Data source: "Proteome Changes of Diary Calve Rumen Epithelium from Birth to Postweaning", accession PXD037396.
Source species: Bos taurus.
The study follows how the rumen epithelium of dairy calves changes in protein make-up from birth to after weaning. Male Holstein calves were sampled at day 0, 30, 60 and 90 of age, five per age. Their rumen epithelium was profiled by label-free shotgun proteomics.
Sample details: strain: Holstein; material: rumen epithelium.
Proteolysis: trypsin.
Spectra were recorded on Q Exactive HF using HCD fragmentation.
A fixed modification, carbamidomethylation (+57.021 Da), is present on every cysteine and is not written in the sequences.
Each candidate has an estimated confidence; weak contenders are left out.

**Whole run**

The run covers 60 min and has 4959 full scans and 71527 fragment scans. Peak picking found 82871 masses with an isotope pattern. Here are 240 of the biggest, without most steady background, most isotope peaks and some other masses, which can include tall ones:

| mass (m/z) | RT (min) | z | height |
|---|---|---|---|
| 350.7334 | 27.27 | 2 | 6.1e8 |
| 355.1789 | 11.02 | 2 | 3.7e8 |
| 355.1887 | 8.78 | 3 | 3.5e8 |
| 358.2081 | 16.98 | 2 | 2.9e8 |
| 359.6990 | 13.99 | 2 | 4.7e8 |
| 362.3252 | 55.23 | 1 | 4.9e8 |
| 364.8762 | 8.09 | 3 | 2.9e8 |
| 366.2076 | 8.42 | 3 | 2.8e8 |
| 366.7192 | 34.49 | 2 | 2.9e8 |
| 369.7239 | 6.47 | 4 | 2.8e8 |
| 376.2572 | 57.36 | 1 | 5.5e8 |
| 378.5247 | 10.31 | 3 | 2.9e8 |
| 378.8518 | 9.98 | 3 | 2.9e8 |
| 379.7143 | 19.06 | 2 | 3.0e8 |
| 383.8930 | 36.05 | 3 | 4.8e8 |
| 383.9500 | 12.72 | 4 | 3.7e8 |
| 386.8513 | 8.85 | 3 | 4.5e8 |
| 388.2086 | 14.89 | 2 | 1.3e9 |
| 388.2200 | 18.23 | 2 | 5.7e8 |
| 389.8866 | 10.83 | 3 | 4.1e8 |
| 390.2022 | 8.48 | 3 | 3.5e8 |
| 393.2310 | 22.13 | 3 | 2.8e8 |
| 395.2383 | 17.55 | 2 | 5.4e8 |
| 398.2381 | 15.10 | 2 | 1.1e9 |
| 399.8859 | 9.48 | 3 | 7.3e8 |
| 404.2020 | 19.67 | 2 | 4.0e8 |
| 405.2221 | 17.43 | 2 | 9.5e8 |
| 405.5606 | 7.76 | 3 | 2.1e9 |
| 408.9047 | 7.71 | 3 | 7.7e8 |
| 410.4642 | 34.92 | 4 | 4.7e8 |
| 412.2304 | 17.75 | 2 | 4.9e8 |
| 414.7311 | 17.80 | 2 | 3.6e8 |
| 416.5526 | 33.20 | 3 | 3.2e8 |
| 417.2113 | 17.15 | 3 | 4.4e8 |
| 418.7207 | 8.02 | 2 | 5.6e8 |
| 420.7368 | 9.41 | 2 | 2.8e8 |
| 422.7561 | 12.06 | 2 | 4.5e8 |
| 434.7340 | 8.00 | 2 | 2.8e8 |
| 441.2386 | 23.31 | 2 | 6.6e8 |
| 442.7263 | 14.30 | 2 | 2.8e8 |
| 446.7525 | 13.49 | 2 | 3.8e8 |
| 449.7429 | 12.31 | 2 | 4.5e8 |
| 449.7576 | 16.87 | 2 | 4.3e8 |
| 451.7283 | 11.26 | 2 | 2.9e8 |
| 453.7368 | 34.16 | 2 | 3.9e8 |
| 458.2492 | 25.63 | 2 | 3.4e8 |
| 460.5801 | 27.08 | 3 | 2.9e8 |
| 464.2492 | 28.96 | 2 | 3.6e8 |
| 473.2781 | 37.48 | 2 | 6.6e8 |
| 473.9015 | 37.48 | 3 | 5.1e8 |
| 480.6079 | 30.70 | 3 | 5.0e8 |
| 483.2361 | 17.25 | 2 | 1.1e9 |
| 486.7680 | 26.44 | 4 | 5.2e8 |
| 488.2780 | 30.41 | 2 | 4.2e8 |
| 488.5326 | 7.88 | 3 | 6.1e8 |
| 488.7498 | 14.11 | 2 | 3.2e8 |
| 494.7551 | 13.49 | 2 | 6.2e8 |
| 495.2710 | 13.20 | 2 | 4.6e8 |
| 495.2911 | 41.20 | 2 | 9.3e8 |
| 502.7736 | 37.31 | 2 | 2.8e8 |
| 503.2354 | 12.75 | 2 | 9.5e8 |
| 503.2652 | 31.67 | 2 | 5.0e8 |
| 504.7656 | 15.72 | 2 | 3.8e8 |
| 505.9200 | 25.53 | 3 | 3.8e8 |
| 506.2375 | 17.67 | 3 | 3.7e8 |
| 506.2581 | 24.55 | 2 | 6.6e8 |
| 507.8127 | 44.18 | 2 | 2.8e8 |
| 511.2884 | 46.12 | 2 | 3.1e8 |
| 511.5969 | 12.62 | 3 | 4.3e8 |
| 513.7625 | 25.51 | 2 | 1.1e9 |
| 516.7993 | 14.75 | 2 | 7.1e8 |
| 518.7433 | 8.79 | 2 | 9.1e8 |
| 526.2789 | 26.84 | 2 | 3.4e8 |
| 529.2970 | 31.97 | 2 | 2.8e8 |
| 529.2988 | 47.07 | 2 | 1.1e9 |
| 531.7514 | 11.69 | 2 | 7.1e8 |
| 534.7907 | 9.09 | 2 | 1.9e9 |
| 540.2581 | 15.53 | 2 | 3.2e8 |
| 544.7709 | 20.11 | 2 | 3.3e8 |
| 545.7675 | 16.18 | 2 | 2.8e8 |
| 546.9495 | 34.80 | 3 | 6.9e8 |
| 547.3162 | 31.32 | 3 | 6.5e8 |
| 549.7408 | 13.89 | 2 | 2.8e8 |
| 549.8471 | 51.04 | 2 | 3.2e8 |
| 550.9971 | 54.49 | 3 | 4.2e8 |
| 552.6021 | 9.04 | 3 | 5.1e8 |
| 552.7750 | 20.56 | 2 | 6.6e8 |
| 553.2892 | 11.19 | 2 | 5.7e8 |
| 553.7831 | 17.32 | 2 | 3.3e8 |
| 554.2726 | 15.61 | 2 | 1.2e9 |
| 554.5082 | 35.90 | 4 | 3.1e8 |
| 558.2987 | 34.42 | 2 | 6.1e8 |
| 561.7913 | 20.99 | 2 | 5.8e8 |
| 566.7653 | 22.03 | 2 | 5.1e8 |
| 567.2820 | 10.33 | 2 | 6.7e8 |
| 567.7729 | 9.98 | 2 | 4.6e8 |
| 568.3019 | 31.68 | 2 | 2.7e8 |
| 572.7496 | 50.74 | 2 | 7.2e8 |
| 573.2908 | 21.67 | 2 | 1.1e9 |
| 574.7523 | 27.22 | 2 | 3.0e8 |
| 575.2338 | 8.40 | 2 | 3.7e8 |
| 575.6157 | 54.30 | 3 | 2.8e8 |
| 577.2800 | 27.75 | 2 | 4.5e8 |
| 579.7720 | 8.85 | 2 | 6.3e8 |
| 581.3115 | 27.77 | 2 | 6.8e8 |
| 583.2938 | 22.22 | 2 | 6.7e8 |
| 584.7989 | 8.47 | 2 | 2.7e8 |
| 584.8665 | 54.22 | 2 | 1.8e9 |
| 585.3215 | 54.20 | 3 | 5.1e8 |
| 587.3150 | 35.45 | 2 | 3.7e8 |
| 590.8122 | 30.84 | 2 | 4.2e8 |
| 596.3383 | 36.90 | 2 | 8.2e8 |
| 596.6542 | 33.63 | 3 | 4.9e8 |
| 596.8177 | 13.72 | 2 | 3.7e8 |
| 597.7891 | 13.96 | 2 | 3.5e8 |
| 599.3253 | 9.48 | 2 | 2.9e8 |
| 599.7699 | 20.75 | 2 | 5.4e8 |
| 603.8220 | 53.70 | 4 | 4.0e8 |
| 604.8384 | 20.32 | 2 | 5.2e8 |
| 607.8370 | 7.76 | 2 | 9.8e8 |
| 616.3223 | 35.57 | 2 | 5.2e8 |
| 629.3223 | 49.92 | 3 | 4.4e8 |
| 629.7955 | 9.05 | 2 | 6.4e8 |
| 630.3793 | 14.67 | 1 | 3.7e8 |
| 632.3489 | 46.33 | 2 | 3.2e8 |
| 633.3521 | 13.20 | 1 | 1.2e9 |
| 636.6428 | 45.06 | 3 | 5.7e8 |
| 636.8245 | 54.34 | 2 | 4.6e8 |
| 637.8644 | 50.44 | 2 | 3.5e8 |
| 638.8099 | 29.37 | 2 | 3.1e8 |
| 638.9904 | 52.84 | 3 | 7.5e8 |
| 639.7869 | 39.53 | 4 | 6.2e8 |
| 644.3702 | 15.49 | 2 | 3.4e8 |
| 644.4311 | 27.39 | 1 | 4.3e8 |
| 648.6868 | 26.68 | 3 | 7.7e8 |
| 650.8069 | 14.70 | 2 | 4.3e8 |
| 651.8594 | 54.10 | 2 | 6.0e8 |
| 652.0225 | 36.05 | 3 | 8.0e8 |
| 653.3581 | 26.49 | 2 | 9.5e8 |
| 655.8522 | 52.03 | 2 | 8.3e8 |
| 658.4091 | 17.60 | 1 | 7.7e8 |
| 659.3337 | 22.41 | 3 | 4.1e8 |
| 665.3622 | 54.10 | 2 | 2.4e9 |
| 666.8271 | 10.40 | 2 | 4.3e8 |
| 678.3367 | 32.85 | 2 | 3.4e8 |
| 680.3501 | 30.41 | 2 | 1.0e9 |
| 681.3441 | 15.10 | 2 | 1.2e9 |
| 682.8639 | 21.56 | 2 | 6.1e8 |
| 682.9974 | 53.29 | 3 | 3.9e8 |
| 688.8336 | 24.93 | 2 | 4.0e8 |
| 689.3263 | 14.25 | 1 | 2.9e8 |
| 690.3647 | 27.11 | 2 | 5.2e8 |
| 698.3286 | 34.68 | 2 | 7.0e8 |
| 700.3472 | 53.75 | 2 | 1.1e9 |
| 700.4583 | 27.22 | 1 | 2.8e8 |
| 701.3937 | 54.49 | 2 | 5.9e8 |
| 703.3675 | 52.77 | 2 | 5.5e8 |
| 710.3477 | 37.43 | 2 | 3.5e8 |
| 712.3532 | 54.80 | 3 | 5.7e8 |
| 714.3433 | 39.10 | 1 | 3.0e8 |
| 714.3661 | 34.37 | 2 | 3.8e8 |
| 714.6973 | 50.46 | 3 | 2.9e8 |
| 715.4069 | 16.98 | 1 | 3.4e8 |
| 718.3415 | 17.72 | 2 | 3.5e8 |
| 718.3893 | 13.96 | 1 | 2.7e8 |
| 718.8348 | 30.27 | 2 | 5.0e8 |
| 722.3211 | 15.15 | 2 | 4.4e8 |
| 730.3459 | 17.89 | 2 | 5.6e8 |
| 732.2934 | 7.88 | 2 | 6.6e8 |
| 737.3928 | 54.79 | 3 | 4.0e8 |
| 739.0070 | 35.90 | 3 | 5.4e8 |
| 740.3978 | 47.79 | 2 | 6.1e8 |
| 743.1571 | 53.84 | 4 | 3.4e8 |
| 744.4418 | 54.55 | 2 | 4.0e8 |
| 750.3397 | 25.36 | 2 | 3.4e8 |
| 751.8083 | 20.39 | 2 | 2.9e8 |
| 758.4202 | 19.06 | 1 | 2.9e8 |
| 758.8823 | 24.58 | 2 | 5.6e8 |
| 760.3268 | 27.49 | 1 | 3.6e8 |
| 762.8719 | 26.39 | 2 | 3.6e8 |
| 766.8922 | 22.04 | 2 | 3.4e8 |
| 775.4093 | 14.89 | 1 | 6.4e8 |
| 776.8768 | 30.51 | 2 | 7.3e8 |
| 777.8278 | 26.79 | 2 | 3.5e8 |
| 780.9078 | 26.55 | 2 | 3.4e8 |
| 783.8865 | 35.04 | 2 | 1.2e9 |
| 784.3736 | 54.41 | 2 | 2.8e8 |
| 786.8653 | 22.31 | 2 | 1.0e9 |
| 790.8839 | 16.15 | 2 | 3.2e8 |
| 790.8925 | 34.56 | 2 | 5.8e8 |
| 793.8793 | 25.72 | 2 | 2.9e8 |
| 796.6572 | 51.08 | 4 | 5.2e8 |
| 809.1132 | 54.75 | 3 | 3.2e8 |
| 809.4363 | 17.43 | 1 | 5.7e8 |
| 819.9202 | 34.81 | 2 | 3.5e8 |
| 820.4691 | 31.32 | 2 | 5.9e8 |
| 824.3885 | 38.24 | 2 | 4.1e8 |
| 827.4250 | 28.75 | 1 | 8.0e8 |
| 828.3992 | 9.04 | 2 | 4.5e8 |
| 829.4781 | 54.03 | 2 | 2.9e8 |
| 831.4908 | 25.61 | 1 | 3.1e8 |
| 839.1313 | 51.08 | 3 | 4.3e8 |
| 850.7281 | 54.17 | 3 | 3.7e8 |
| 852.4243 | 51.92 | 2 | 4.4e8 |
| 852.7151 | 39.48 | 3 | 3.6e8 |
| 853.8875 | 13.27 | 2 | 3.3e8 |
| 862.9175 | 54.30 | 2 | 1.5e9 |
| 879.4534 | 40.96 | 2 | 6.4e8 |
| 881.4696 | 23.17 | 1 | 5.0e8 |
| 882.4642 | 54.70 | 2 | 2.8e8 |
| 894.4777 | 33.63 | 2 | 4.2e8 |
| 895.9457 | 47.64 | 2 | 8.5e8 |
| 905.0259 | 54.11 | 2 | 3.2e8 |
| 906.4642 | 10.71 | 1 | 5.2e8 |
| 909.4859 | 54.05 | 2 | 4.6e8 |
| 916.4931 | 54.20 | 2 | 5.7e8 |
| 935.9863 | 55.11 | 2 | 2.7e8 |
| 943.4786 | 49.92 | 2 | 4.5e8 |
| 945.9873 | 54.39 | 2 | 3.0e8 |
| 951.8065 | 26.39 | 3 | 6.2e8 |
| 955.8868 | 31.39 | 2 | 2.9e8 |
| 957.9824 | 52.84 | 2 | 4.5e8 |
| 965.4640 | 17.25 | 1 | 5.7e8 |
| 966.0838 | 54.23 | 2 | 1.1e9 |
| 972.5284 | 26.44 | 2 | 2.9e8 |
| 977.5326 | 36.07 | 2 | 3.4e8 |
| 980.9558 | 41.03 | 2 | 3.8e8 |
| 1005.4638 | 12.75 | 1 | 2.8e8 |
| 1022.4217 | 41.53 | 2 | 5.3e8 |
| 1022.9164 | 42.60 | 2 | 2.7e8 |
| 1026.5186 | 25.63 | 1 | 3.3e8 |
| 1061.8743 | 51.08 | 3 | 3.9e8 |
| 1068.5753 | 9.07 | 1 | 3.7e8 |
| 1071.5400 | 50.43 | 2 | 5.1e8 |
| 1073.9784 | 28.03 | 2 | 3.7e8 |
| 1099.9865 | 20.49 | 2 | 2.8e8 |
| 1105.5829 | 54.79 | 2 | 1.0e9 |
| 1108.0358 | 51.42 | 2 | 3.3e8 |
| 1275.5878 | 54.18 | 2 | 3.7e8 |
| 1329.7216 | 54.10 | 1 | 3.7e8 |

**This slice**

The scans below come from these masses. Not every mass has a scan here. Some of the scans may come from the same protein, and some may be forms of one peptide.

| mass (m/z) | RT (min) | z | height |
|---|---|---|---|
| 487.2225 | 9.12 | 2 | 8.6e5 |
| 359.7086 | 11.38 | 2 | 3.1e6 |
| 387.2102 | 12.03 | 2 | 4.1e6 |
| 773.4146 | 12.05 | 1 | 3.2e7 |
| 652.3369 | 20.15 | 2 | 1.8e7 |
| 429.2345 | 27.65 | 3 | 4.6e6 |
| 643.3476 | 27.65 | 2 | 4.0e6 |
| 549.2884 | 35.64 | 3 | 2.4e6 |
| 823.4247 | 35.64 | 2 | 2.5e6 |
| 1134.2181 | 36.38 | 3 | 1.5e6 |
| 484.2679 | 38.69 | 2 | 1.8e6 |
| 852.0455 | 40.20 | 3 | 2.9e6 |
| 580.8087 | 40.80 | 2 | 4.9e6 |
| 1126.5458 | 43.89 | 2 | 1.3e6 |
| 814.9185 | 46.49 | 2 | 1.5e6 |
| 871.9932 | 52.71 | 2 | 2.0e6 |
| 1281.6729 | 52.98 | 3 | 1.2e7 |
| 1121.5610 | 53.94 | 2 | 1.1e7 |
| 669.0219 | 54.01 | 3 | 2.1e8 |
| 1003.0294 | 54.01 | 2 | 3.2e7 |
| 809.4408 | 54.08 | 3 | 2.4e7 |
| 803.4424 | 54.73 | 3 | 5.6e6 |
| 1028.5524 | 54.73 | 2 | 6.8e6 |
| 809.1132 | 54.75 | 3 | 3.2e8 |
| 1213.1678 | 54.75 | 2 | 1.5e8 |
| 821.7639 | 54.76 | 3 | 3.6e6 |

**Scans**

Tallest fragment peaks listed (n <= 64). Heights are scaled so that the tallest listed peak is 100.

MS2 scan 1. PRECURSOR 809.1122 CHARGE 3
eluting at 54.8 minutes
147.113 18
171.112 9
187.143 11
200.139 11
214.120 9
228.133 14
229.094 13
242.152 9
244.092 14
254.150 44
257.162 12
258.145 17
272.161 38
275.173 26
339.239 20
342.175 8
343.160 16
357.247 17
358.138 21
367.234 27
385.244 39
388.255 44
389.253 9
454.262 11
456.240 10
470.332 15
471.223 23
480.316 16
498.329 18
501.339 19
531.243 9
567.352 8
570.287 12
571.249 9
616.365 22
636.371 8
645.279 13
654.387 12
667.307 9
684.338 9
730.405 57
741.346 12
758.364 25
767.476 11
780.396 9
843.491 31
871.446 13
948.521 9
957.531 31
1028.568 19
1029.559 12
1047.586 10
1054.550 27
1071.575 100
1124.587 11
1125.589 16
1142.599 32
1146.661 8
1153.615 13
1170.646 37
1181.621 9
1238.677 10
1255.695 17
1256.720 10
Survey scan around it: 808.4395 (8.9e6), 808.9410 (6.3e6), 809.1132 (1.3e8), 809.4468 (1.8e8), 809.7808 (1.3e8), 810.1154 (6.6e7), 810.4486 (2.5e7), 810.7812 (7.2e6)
Ranked matches:
1) IGTIISSLNENLVNNLNDILQK (very strong, 99%)
From: BPI fold containing family A, member 2C (BSP30C, Q0PH99)
Annotated peaks:
147.113	y1
171.112	b2
200.139	int LN-CO
214.120	int VN
228.133	int LN
229.094	int NN
242.152	int LQ
244.092	int NE
254.150	b3-H2O
257.162	y2-H2O
258.145	y2-NH3
272.161	b3
275.173	y2
342.175	int NNL
343.160	int LND
357.247	a4
358.138	int NEN
367.234	b4-H2O
385.244	b4
388.255	y3
470.332	a5
480.316	b5-H2O
498.329	b5
501.339	y4
567.352	b6-H2O
616.365	y5
654.387	b7-H2O
730.405	y6
843.491	y7
957.531	y8
1028.568	b10
1054.550	y9-NH3
1071.575	y9
1124.587	b11-H2O
1125.589	b11-H2O isotope
1142.599	b11
1153.615	y10-NH3
1170.646	y10
1255.695	b12

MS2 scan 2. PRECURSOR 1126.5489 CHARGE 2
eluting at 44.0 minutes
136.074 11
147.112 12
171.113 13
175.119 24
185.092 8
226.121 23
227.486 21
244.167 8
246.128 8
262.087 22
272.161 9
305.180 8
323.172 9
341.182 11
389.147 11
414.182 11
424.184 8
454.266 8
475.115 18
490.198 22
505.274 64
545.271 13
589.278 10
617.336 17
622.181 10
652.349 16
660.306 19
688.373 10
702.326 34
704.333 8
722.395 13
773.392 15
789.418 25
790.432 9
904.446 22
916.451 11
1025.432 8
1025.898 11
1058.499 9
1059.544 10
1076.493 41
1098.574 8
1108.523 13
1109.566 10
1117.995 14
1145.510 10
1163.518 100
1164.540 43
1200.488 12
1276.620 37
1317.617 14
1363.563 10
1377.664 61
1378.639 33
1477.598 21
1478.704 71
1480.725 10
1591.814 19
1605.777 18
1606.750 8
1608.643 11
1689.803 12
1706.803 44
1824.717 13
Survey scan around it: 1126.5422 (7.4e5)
Ranked matches:
1) AVTCIDLTTLSGDDTASNIQR selected as M+1 (very strong, 99%)
From: Deoxyribose-phosphate aldolase (DERA, Q3T0V9)
Annotated peaks:
171.113	b2
175.119	y1
244.167	a3
262.087	int TC
272.161	b3
389.147	int CID
414.182	b4-H2O
490.198	int TCID
545.271	b5
617.336	y5
660.306	b6
688.373	y6
773.392	b7
789.418	y7
904.446	y8
1058.499	y10-H2O
1076.493	y10
1145.510	y11-H2O
1163.518	y11
1276.620	y12
1377.664	y13
1478.704	y14
1591.814	y15
1689.803	y16-NH3
1706.803	y16

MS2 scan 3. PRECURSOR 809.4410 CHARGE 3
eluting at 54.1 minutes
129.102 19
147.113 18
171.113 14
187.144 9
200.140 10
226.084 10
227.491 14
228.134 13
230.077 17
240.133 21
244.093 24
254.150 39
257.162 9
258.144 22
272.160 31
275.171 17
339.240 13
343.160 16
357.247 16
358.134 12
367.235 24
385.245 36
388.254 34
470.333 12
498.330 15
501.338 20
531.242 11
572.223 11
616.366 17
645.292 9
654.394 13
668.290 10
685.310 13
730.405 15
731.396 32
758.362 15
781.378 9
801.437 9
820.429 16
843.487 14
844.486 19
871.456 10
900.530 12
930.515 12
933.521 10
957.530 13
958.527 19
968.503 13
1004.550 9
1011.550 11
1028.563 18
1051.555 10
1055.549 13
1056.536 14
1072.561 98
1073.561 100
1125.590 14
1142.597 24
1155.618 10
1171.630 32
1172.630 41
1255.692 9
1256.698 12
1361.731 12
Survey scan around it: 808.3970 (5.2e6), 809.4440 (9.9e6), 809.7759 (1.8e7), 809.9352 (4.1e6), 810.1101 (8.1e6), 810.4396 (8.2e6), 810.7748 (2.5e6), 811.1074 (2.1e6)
Ranked matches:
1) IGTIISSLNENLVNN[Deamidated]LNDILQK (very weak, 35%)
2) IGTIISSLNENLVNNLN[Deamidated]DILQK (very weak, 35%)
3) IGTIISSLNENLVN[Deamidated]NLNDILQK (very weak, 25%)
From: BPI fold containing family A, member 2C (BSP30C, Q0PH99)
Annotated peaks under the best match:
129.102	y1-H2O
147.113	y1
171.113	b2
200.140	int LN-CO
226.084	int NE-H2O
228.134	int LN
230.077	int NN[Deamidated]
244.093	int NE
254.150	b3-H2O
257.162	y2-H2O
258.144	y2-NH3
272.160	b3
275.171	y2
343.160	int NN[Deamidated]L
357.247	a4
358.134	int NEN
367.235	b4-H2O
385.245	b4
388.254	y3
470.333	a5
498.330	b5
501.338	y4
616.366	y5
730.405	y6
843.487	y7
958.527	y8
1011.550	b10-NH3
1028.563	b10
1055.549	y9-NH3
1072.561	y9
1073.561	y9 isotope
1125.590	b11-NH3
1142.597	b11
1171.630	y10
1172.630	y10 isotope
1255.692	b12
1256.698	b12 isotope

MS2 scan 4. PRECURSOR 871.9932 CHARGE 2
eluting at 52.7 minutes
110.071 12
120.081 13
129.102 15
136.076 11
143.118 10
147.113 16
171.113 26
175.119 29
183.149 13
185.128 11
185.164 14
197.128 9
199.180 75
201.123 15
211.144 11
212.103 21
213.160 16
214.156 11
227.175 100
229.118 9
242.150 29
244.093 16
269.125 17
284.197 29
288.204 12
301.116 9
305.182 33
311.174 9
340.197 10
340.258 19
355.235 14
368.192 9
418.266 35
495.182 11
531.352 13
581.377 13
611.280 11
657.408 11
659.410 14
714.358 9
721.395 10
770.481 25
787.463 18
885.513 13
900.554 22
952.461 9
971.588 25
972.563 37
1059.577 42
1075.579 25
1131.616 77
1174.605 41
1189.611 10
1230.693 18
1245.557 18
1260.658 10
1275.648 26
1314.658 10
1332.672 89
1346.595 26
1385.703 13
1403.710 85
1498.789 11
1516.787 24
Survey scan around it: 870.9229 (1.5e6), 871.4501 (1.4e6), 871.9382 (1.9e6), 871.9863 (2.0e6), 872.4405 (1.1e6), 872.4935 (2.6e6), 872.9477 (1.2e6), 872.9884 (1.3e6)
Ranked matches:
1) LLIAGTDSSDLQQILR (strong, 90%)
From: SLC3A2 protein (SLC3A2, Q08DL0)
Annotated peaks:
175.119	y1
185.128	int IA
199.180	a2
201.123	int DL-CO
214.156	int LQ-CO
227.175	b2
229.118	int DL
242.150	int LQ
288.204	y2
340.258	b3
355.235	int QIL
657.408	y5
770.481	y6
885.513	y7
1059.577	y9
1174.605	y10
1275.648	y11
1314.658	y12-H2O
1332.672	y12
1385.703	y13-H2O
1403.710	y13
1498.789	y14-H2O
1516.787	y14
Another precursor seems to contribute: AVLITGCDSGFGFSLAK [z=2] - y1 147.113, b2 171.113, b3 284.197, y4 418.266, y12 1245.557, y13 1346.595

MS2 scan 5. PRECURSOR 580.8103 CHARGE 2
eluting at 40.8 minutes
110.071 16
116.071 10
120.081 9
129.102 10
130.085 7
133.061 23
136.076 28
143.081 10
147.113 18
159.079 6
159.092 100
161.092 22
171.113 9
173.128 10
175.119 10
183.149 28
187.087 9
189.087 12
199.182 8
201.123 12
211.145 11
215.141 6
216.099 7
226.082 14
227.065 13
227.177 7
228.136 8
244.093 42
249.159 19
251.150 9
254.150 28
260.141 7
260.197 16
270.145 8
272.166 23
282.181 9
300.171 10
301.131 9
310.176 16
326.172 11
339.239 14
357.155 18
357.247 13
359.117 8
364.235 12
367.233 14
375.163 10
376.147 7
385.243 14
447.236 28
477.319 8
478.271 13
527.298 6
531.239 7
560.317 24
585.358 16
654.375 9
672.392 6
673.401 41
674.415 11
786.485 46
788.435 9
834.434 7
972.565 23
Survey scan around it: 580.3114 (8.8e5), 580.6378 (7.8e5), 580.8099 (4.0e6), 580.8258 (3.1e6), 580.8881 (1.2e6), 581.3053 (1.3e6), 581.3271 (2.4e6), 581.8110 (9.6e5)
Ranked matches:
1) IGTIISSLNEN (very strong, 99%)
From: BPI fold containing family A, member 2C (BSP30C, Q0PH99)
Annotated peaks:
133.061	y1
171.113	b2
244.093	y2-H2O
254.150	b3-H2O
357.247	a4
359.117	y3-NH3
367.233	b4-H2O
376.147	y3
385.243	b4
585.358	b6
654.375	b7-H2O
672.392	b7

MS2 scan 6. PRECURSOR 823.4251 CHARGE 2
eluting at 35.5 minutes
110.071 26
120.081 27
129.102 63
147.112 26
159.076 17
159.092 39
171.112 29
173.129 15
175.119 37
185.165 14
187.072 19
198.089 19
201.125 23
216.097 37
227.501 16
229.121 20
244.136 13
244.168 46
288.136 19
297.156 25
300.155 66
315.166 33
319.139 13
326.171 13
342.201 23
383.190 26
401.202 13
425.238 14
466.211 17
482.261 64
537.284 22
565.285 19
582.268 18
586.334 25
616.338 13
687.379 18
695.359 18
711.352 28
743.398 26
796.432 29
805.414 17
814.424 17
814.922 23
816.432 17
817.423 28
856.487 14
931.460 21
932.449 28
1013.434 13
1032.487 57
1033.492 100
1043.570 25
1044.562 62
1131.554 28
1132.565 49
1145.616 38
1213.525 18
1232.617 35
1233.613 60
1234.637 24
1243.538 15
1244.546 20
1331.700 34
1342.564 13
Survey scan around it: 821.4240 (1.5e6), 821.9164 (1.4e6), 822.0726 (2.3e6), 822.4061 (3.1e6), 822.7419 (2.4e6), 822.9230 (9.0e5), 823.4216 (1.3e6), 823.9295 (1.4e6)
Ranked matches:
1) QSVWTSTISSHLATK (strong, 90%)
From: Dihydropteridine reductase (QDPR, Q3T0Z7)
Annotated peaks:
110.071	H immonium
129.102	y1-H2O
147.112	y1
159.092	W immonium
198.089	b2-H2O
216.097	b2
297.156	b3-H2O
315.166	b3
743.398	y7
814.424	prec-H2O 2+
814.922	prec-NH3 2+
856.487	y8
1044.562	y10
1145.616	y11
1331.700	y12
Another precursor seems to contribute: LGELTVTDETPNSLR [z=2] - b2 171.112, y1 175.119, b3 300.155, y6 687.379, y9 1032.487, y10 1131.554, y11 1232.617

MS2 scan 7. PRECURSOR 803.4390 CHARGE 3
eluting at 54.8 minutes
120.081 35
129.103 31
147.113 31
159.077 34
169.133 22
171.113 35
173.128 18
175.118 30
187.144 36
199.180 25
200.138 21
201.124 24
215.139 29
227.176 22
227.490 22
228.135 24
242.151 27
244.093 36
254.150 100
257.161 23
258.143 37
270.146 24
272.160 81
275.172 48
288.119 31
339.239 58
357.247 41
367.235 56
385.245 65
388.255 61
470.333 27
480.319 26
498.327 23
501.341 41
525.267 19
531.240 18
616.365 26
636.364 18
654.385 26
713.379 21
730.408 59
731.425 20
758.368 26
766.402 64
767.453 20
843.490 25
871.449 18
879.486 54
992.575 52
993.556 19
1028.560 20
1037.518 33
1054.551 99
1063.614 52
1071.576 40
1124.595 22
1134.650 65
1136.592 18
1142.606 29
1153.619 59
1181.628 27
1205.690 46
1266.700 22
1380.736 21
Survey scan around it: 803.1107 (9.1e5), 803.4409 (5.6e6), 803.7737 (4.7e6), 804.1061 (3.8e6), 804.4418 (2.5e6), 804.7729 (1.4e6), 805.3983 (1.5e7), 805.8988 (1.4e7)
Ranked matches:
1) IGTIISSLNENLVNN[Ammonia-loss]LNDILQK (very weak, 35%)
2) IGTIISSLNENLVN[Ammonia-loss]NLNDILQK (very weak, 35%)
From: BPI fold containing family A, member 2C (BSP30C, Q0PH99), if the peptide is right
Annotated peaks under the best match:
129.103	y1-H2O
147.113	y1
159.077	int GT
171.113	b2
173.128	int IS-CO
187.144	int TI-CO
199.180	int II-CO
200.138	int LN-CO
201.124	int IS
215.139	int TI
227.176	int II
228.135	int LN
242.151	int LQ
244.093	int NE
254.150	b3-H2O
257.161	y2-H2O
258.143	y2-NH3
272.160	b3
275.172	y2
357.247	a4
367.235	b4-H2O
385.245	b4
388.255	y3
470.333	a5
480.319	b5-H2O
498.327	b5
501.341	y4
616.365	y5
654.385	b7-H2O
713.379	y6-NH3
730.408	y6
843.490	y7
1028.560	b10
1037.518	y9-NH3
1054.551	y9
1124.595	b11-H2O
1136.592	y10-NH3
1142.606	b11
1153.619	y10
1266.700	y11
1380.736	y12

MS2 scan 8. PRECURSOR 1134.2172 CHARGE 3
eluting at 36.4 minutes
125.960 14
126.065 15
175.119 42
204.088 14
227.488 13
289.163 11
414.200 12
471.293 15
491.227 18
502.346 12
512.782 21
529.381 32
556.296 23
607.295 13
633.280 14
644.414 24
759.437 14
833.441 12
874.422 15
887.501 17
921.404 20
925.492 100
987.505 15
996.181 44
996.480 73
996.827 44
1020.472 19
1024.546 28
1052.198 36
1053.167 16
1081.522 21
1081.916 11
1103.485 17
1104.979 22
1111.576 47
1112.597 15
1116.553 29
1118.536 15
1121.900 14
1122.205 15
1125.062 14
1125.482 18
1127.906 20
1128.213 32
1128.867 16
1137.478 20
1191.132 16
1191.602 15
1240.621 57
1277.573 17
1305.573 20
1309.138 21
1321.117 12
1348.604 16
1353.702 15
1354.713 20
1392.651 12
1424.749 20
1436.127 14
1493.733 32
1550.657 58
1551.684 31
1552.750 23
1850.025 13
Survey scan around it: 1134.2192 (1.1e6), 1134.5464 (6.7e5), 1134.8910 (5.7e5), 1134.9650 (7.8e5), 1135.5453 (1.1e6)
Ranked matches:
1) TGSPAPSADHVQEASDPSLQALESHQDDILKR selected as M+1 (very strong, 99%)
From: Aminoacyl tRNA synthase complex-interacting multifunctional protein 2 (AIMP2, Q0II26)
Annotated peaks:
175.119	y1
414.200	b5
512.782	y8 2+
529.381	y4
556.296	y9 2+
644.414	y5
759.437	y6
833.441	y14 2+
887.501	y7
921.404	b10
925.492	y16 2+
1020.472	b11
1024.546	y8
1111.576	y9
1128.213	prec-NH3 3+
1240.621	y10
1277.573	b13
1321.117	b26 2+
1348.604	b14
1353.702	y11
1354.713	y11 isotope
1424.749	y12
1436.127	b28 2+
1493.733	y27 2+
1550.657	b16

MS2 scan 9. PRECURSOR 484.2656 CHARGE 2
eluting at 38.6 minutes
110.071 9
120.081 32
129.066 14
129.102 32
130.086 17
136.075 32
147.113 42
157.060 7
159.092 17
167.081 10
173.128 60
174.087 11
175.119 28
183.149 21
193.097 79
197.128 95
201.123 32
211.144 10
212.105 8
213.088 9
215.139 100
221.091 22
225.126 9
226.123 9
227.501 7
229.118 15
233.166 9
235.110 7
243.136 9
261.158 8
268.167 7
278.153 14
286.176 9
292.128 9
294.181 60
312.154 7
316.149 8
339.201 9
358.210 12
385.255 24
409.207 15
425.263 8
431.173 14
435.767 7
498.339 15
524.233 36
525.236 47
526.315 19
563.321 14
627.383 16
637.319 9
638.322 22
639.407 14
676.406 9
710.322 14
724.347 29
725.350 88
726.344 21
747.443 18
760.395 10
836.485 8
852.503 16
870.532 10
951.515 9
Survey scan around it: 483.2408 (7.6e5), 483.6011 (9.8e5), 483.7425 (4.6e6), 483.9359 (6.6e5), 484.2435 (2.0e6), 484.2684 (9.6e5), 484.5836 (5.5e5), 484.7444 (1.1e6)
Ranked matches:
1) GYALTAIMK (strong, 95%)
2) GYALTALMK (very weak, 5%)
From: AP-1 complex subunit gamma (AP1G1, A0AAA9TSD9)
Annotated peaks under the best match:
129.102	y1-H2O
130.086	y1-NH3
136.075	Y immonium
147.113	y1
193.097	a2
221.091	b2
278.153	y2
292.128	b3
563.321	y5
676.406	y6
747.443	y7
Another precursor seems to contribute: EISLDDFK [z=2] - b2 243.136, y2 294.181, y3 409.207, y4 524.233, y5 637.319, y6 724.347

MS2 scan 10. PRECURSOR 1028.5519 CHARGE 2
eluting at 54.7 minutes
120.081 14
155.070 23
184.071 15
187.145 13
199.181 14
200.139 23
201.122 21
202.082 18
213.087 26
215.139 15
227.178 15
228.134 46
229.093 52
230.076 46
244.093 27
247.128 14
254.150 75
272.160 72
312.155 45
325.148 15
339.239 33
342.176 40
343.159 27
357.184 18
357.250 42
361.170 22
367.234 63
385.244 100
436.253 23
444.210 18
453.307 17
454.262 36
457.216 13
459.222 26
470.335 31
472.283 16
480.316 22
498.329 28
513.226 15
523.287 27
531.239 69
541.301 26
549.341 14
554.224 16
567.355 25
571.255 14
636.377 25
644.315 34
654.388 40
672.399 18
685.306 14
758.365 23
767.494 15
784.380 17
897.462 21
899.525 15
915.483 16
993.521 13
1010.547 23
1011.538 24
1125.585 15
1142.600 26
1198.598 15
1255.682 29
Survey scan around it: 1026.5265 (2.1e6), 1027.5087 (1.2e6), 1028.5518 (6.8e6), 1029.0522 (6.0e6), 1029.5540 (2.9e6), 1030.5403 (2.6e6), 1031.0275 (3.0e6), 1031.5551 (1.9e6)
Relative to scan 1, the neutral mass is about 369.23 Da lighter. The two peak together, so the shorter may have broken off the longer in the ion source. Recurring here: that scan's b3, b4, b5, b11 and b12. Moved by the same mass: scan 1's y6 to 361.170 (y3 here).
Ranked matches:
1) IGTIISSLNENLVNNLNDI (very strong, 99%)
From: BPI fold containing family A, member 2C (BSP30C, Q0PH99)
Annotated peaks:
247.128	y2
254.150	b3-H2O
272.160	b3
342.176	int NNL
343.159	y3-H2O
357.250	a4
361.170	y3
367.234	b4-H2O
385.244	b4
444.210	int SLNE
470.335	a5
480.316	b5-H2O
498.329	b5
567.355	b6-H2O
654.388	b7-H2O
672.399	b7
685.306	y6-NH3
784.380	y7-NH3
897.462	y8-NH3
899.525	b9
1010.547	b10-H2O
1011.538	b10-NH3
1125.585	b11-NH3
1142.600	b11
1255.682	b12

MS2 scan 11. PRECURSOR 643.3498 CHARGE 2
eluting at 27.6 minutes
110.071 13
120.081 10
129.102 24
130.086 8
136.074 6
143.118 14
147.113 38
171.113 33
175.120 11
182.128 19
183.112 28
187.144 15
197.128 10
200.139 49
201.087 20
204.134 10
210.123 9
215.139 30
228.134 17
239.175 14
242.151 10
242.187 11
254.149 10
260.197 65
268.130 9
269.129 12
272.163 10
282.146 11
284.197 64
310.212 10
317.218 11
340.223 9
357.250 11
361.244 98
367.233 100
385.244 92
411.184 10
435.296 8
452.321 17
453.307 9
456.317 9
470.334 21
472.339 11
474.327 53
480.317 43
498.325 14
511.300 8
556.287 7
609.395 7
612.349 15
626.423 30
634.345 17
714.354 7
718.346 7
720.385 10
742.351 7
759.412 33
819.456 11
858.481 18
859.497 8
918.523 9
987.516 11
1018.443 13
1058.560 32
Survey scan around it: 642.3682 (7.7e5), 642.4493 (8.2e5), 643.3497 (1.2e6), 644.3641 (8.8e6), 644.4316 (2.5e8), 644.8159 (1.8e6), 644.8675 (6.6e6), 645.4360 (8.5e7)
Ranked matches:
1) QVAEVFTGHLGK (very strong, 99%)
From: ATP synthase F(1) complex catalytic subunit beta, mitochondrial (ATP5F1B, P00829)
Annotated peaks:
110.071	H immonium
120.081	F immonium
129.102	y1-H2O
130.086	y1-NH3
147.113	y1
200.139	a2
204.134	y2
210.123	b2-H2O
228.134	b2
282.146	b3-NH3
317.218	y3
411.184	b4-NH3
511.300	y5
612.349	y6
634.345	prec-H2O 2+
759.412	y7
858.481	y8
987.516	y9
1058.560	y10

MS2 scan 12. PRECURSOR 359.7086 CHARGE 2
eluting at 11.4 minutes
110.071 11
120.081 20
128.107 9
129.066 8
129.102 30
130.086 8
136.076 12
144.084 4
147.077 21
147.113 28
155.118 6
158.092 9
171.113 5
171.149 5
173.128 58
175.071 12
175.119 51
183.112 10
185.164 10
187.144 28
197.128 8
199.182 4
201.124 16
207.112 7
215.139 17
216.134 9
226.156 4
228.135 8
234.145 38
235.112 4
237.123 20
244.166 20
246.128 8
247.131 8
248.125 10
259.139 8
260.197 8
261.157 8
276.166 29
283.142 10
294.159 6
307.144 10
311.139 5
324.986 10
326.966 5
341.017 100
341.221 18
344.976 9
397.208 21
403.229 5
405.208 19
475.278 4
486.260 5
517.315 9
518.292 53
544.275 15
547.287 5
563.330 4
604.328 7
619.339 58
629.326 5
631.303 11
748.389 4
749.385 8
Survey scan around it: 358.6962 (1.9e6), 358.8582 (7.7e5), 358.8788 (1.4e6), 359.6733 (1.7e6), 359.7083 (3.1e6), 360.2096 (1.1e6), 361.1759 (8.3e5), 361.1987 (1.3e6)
Ranked matches:
1) VTLGNSK (very strong, 98%)
From: ADP-ribosylation factor-like protein 4A (ARL4A, Q3T0M9)
Annotated peaks:
129.102	y1-H2O
130.086	y1-NH3
147.113	y1
173.128	a2
183.112	b2-H2O
201.124	b2
216.134	y2-H2O
234.145	y2
405.208	y4
518.292	y5
619.339	y6

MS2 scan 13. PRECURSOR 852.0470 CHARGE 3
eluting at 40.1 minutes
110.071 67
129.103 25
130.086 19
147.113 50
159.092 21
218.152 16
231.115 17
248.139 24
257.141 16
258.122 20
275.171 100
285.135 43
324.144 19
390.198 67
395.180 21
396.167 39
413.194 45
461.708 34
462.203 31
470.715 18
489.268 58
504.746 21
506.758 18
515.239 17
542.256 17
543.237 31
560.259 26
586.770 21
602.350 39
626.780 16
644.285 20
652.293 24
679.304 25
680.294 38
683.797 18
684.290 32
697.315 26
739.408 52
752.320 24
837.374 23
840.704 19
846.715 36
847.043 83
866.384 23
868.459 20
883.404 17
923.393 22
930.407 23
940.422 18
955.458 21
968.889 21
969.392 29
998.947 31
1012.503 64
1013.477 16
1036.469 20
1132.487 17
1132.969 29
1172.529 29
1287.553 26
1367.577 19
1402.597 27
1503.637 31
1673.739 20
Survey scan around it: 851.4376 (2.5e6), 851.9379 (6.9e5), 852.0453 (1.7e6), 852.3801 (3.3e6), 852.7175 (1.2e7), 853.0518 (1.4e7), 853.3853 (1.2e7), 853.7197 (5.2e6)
Ranked matches:
1) QFHFHWGAVNEWGSEHTVDDR (strong, 90%)
From: Carbonic anhydrase (CA5A, A0AAA9T217)
Annotated peaks:
110.071	H immonium
159.092	W immonium
248.139	a2
258.122	b2-H2O
395.180	b3-H2O
396.167	b3-NH3
413.194	b3
461.708	b7-H2O 2+
462.203	b7-NH3 2+
470.715	b7 2+
542.256	b4-H2O
543.237	b4-NH3
560.259	b4
679.304	b5-H2O
680.294	b5-NH3
697.315	b5
866.384	b6-NH3
883.404	b6
923.393	b7-NH3
940.422	b7

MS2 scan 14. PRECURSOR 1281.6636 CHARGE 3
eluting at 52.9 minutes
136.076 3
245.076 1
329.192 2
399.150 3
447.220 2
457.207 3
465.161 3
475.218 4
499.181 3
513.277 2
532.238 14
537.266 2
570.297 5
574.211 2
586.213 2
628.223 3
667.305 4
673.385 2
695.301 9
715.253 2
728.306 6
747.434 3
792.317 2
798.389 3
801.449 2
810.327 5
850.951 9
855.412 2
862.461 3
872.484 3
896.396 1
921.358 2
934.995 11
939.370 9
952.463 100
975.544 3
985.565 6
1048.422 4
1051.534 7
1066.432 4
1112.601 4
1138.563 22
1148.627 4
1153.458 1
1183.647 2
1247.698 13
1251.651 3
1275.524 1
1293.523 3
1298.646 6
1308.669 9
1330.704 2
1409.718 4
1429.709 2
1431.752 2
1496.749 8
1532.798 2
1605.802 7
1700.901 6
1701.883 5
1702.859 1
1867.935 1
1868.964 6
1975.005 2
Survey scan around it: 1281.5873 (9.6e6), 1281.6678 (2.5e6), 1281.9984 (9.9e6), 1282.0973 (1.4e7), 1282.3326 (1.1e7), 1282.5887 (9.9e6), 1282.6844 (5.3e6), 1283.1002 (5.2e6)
Ranked matches:
1) KGSITSVQAIYVPADDLTDPAPATTFAHLDATTVLSR (strong, 90%)
From: ATP synthase F(1) complex catalytic subunit beta, mitochondrial (ATP5F1B, P00829)
Annotated peaks:
136.076	Y immonium
399.150	int PADD
673.385	b7
747.434	y7
801.449	b8
850.951	y16 2+
862.461	y8
872.484	b9
934.995	y18 2+
975.544	y9
985.565	b10
1112.601	y10
1148.627	b11
1183.647	y11
1247.698	b12
1298.646	y25 2+
1330.704	y12
1429.709	y27 2+
1431.752	y13
1532.798	y14
1700.901	y16
1868.964	y18
1975.005	b19

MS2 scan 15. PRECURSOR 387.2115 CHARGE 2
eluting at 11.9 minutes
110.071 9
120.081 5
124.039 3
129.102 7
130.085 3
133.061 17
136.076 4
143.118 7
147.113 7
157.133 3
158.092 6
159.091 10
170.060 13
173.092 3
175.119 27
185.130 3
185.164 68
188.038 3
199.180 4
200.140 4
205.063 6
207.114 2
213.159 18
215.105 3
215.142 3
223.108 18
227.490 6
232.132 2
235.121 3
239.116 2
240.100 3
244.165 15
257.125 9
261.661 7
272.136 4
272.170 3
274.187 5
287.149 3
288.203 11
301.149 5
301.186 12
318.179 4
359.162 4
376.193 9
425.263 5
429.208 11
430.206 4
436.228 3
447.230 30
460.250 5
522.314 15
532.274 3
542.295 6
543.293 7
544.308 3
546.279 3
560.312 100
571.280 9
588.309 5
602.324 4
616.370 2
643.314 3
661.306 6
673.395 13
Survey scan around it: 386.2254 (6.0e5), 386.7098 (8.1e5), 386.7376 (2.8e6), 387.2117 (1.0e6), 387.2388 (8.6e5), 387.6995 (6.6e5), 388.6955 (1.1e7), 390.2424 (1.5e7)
Ranked matches:
1) TAQQIVN (strong, 90%)
From: BPI fold containing family A, member 2C (BSP30C, Q0PH99)
Annotated peaks:
133.061	y1
173.092	b2
215.105	y2-NH3
232.132	y2
301.149	b3
429.208	b4
542.295	b5

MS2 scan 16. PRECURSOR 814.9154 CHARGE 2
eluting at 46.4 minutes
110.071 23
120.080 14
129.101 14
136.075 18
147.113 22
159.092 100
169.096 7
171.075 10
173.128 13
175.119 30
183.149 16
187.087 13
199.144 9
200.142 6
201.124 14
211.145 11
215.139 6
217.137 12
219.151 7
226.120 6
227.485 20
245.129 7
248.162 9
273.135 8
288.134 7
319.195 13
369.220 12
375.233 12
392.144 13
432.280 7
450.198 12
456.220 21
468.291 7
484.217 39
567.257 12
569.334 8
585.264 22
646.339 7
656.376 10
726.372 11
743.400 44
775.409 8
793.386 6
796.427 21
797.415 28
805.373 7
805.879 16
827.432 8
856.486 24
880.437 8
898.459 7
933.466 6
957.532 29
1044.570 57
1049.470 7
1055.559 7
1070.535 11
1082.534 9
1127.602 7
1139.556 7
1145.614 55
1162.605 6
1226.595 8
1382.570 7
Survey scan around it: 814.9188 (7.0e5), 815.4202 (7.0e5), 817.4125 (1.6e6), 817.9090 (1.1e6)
Against scan 6, this peptide measures about 17.02 Da lighter. The peaks in common include scan 6's y1, y7, y8, y10 and y11.
Ranked matches:
1) [Gln->pyro-Glu]-QSVWTSTISSHLATK (very strong, 99%)
From: Dihydropteridine reductase (QDPR, Q3T0Z7)
Annotated peaks:
110.071	H immonium
129.101	y1-H2O
147.113	y1
159.092	W immonium
171.075	a2
173.128	int IS-CO
201.124	int IS
215.139	int TI
248.162	y2
288.134	int WT
319.195	y3
432.280	y4
456.220	a4
484.217	b4
567.257	b5-H2O
569.334	y5
585.264	b5
656.376	y6
726.372	y7-NH3
743.400	y7
856.486	y8
957.532	y9
1044.570	y10
1127.602	y11-H2O
1145.614	y11

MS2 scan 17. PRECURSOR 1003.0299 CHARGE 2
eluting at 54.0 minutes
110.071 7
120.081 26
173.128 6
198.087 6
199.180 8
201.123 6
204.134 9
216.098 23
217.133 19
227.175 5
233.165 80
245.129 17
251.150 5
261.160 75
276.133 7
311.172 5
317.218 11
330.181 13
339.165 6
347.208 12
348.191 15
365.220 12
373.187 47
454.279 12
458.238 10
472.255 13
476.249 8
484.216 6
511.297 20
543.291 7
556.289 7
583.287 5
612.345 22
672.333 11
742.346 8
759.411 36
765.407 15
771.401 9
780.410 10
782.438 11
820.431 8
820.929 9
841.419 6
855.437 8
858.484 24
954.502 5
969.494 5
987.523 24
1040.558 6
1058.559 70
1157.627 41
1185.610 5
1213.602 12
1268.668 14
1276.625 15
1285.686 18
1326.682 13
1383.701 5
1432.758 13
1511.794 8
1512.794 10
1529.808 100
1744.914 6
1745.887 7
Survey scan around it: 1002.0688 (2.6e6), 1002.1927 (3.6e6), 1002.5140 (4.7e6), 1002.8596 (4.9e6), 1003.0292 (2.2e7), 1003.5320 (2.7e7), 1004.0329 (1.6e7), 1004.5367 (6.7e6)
Compared with scan 11, this peptide measures about 719.36 Da heavier. Recurring here: scan 11's y2, y3, y5, y6, y7, y8, y9 and y10.
Ranked matches:
1) FLSQPFQVAEVFTGHLGK (very strong, 99%)
From: ATP synthase F(1) complex catalytic subunit beta, mitochondrial (ATP5F1B, P00829)
Annotated peaks:
110.071	H immonium
120.081	F immonium
173.128	int LS-CO
198.087	int SQ-H2O
201.123	int LS
204.134	y2
216.098	int SQ
217.133	int PF-CO
233.165	a2
245.129	int PF
251.150	int HL
261.160	b2
276.133	int FQ
317.218	y3
330.181	b3-H2O
348.191	b3
373.187	int QPF
454.279	y4
458.238	b4-H2O
472.255	int PFQV
476.249	b4
511.297	y5
543.291	int PFQVA
612.345	y6
672.333	int PFQVAE
759.411	y7
765.407	y14 2+
820.431	y15-H2O 2+
820.929	y15-NH3 2+
858.484	y8
987.523	y9
1040.558	y10-H2O
1058.559	y10
1157.627	y11
1268.668	y12-NH3
1285.686	y12
1432.758	y13
1511.794	y14-H2O
1512.794	y14-NH3
1529.808	y14

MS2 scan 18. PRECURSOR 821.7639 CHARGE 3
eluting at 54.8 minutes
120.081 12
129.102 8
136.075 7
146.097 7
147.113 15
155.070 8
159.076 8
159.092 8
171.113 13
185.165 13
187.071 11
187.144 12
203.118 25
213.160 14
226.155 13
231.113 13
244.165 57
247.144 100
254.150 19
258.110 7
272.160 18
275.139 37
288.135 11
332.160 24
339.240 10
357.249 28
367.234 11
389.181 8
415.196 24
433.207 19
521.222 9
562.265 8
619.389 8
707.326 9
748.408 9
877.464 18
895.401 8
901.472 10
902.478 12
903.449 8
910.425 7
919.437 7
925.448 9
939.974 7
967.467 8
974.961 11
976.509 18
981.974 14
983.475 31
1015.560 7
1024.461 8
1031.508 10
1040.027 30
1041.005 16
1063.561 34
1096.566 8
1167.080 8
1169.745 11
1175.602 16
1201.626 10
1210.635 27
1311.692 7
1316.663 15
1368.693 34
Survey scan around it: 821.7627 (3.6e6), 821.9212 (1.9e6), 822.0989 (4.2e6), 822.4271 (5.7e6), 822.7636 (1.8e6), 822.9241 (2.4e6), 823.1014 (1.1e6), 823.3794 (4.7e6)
Ranked matches:
1) IGTIISSLNENLVNNLNDILQK + a calcium ion in place of two protons (+37.947 Da) (site open) (weak, 40%)
From: BPI fold containing family A, member 2C (BSP30C, Q0PH99), if the peptide is right
Annotated peaks:
129.102	y1-H2O
147.113	y1
171.113	b2
244.165	a3
254.150	b3-H2O
272.160	b3
367.234	b4-H2O
939.974	y16 2+
974.961	y17-NH3 2+
983.475	y17 2+
1031.508	y18-NH3 2+
1040.027	y18 2+
1096.566	y19 2+
1167.080	y21-NH3 2+
1175.602	y21 2+

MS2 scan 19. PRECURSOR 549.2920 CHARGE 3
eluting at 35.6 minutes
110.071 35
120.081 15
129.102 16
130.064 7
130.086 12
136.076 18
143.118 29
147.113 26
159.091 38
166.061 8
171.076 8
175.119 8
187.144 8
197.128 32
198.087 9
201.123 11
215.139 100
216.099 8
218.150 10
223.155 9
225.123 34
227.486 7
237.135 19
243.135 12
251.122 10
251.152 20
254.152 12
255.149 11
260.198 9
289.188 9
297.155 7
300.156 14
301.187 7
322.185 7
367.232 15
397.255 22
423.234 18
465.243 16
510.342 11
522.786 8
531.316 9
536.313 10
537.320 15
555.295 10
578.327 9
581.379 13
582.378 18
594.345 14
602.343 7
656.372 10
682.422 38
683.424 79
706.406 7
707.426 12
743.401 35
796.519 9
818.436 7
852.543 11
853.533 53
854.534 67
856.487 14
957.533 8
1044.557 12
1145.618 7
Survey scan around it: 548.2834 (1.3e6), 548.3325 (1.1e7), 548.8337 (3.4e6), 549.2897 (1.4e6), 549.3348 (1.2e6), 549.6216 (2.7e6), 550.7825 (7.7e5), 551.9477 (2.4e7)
Same neutral mass as scan 6, at another charge and at about the same time. Recurring here: that scan's b2, y1, y7, y8, y10 and y11.
Ranked matches:
1) QSVWTSTISSHLATK (very strong, 98%)
From: Dihydropteridine reductase (QDPR, Q3T0Z7)
Annotated peaks:
110.071	H immonium
129.102	y1-H2O
130.086	y1-NH3
147.113	y1
159.091	W immonium
198.087	b2-H2O
216.099	b2
297.155	b3-H2O
301.187	y3-H2O
322.185	int HLA
423.234	int HLAT
522.786	y10 2+
656.372	y6
743.401	y7
856.487	y8
957.533	y9
1044.557	y10
1145.618	y11

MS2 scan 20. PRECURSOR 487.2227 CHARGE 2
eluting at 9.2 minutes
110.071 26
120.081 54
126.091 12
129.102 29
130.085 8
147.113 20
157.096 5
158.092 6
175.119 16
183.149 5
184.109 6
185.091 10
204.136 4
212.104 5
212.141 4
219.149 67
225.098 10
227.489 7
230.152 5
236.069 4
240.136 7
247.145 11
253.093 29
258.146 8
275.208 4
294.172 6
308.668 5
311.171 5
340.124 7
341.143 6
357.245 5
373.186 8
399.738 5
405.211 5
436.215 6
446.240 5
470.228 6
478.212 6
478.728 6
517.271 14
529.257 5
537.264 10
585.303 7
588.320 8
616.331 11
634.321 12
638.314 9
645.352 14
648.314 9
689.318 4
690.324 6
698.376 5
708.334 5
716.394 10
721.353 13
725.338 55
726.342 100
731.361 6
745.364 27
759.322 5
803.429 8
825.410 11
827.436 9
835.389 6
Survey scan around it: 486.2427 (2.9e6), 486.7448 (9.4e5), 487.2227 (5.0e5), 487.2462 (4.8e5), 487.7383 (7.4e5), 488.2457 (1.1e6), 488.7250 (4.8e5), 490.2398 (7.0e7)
Ranked matches:
1) DHSPDQFK (very strong, 98%)
From: Enoyl-[acyl-carrier-protein] reductase, mitochondrial (MECR, Q7YS70)
Annotated peaks:
110.071	H immonium
120.081	F immonium
129.102	y1-H2O
130.085	y1-NH3
147.113	y1
225.098	a2
253.093	b2
340.124	b3
341.143	int PDQ
405.211	y3-NH3
478.212	prec-H2O 2+
537.264	y4
634.321	y5
721.353	y6

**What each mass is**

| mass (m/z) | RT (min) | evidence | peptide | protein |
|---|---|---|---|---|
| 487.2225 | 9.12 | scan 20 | DHSPDQFK | MECR |
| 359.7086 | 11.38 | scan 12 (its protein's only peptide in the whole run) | VTLGNSK | ARL4A (rests on one peptide) |
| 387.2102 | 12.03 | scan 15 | TAQQIVN | BSP30C |
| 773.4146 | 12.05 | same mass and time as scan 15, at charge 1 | TAQQIVN | BSP30C |
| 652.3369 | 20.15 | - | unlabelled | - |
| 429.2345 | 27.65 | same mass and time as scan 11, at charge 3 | QVAEVFTGHLGK | ATP5F1B |
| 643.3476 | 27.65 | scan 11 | QVAEVFTGHLGK | ATP5F1B |
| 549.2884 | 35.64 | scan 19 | QSVWTSTISSHLATK | QDPR |
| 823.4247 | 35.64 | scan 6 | QSVWTSTISSHLATK | QDPR |
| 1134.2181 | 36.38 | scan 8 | TGSPAPSADHVQEASDPSLQALESHQDDILKR selected as M+1 | AIMP2 |
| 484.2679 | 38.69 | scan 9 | GYALTAIMK | AP1G1 |
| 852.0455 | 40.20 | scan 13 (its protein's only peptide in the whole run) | QFHFHWGAVNEWGSEHTVDDR | CA5A (rests on one peptide) |
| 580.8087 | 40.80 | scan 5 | IGTIISSLNEN | BSP30C |
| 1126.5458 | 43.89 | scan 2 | AVTCIDLTTLSGDDTASNIQR selected as M+1 | DERA |
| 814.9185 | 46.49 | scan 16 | [Gln->pyro-Glu]-QSVWTSTISSHLATK | QDPR |
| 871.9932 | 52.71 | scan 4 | LLIAGTDSSDLQQILR | SLC3A2 |
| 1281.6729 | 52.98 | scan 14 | KGSITSVQAIYVPADDLTDPAPATTFAHLDATTVLSR | ATP5F1B |
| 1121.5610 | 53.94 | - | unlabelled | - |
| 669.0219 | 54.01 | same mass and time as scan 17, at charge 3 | FLSQPFQVAEVFTGHLGK | ATP5F1B |
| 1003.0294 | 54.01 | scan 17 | FLSQPFQVAEVFTGHLGK | ATP5F1B |
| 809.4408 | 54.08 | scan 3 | IGTIISSLNENLVNN[Deamidated]LNDILQK (site uncertain) | BSP30C |
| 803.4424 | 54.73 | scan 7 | IGTIISSLNENLVNN[Ammonia-loss]LNDILQK (only a guess) | BSP30C, if the peptide is right |
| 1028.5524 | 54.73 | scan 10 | IGTIISSLNENLVNNLNDI | BSP30C |
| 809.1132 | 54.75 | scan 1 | IGTIISSLNENLVNNLNDILQK | BSP30C |
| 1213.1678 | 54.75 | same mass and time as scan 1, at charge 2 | IGTIISSLNENLVNNLNDILQK | BSP30C |
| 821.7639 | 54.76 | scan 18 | IGTIISSLNENLVNNLNDILQK with a calcium ion in place of two protons (+37.947 Da); the site is not settled (only a guess) | BSP30C, if the peptide is right |

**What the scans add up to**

- Scans 1, 3, 5, 10 and 15: 4 peptides of BPI fold containing family A, member 2C (BSP30C, Q0PH99). These scans cover residues 223-251 of its 251 residues. Scans 7 and 18 may belong here too.
- Scans 11, 14 and 17: 3 peptides of ATP synthase F(1) complex catalytic subunit beta, mitochondrial (ATP5F1B, P00829). These scans cover residues 351-387 and 463-480 of its 528 residues.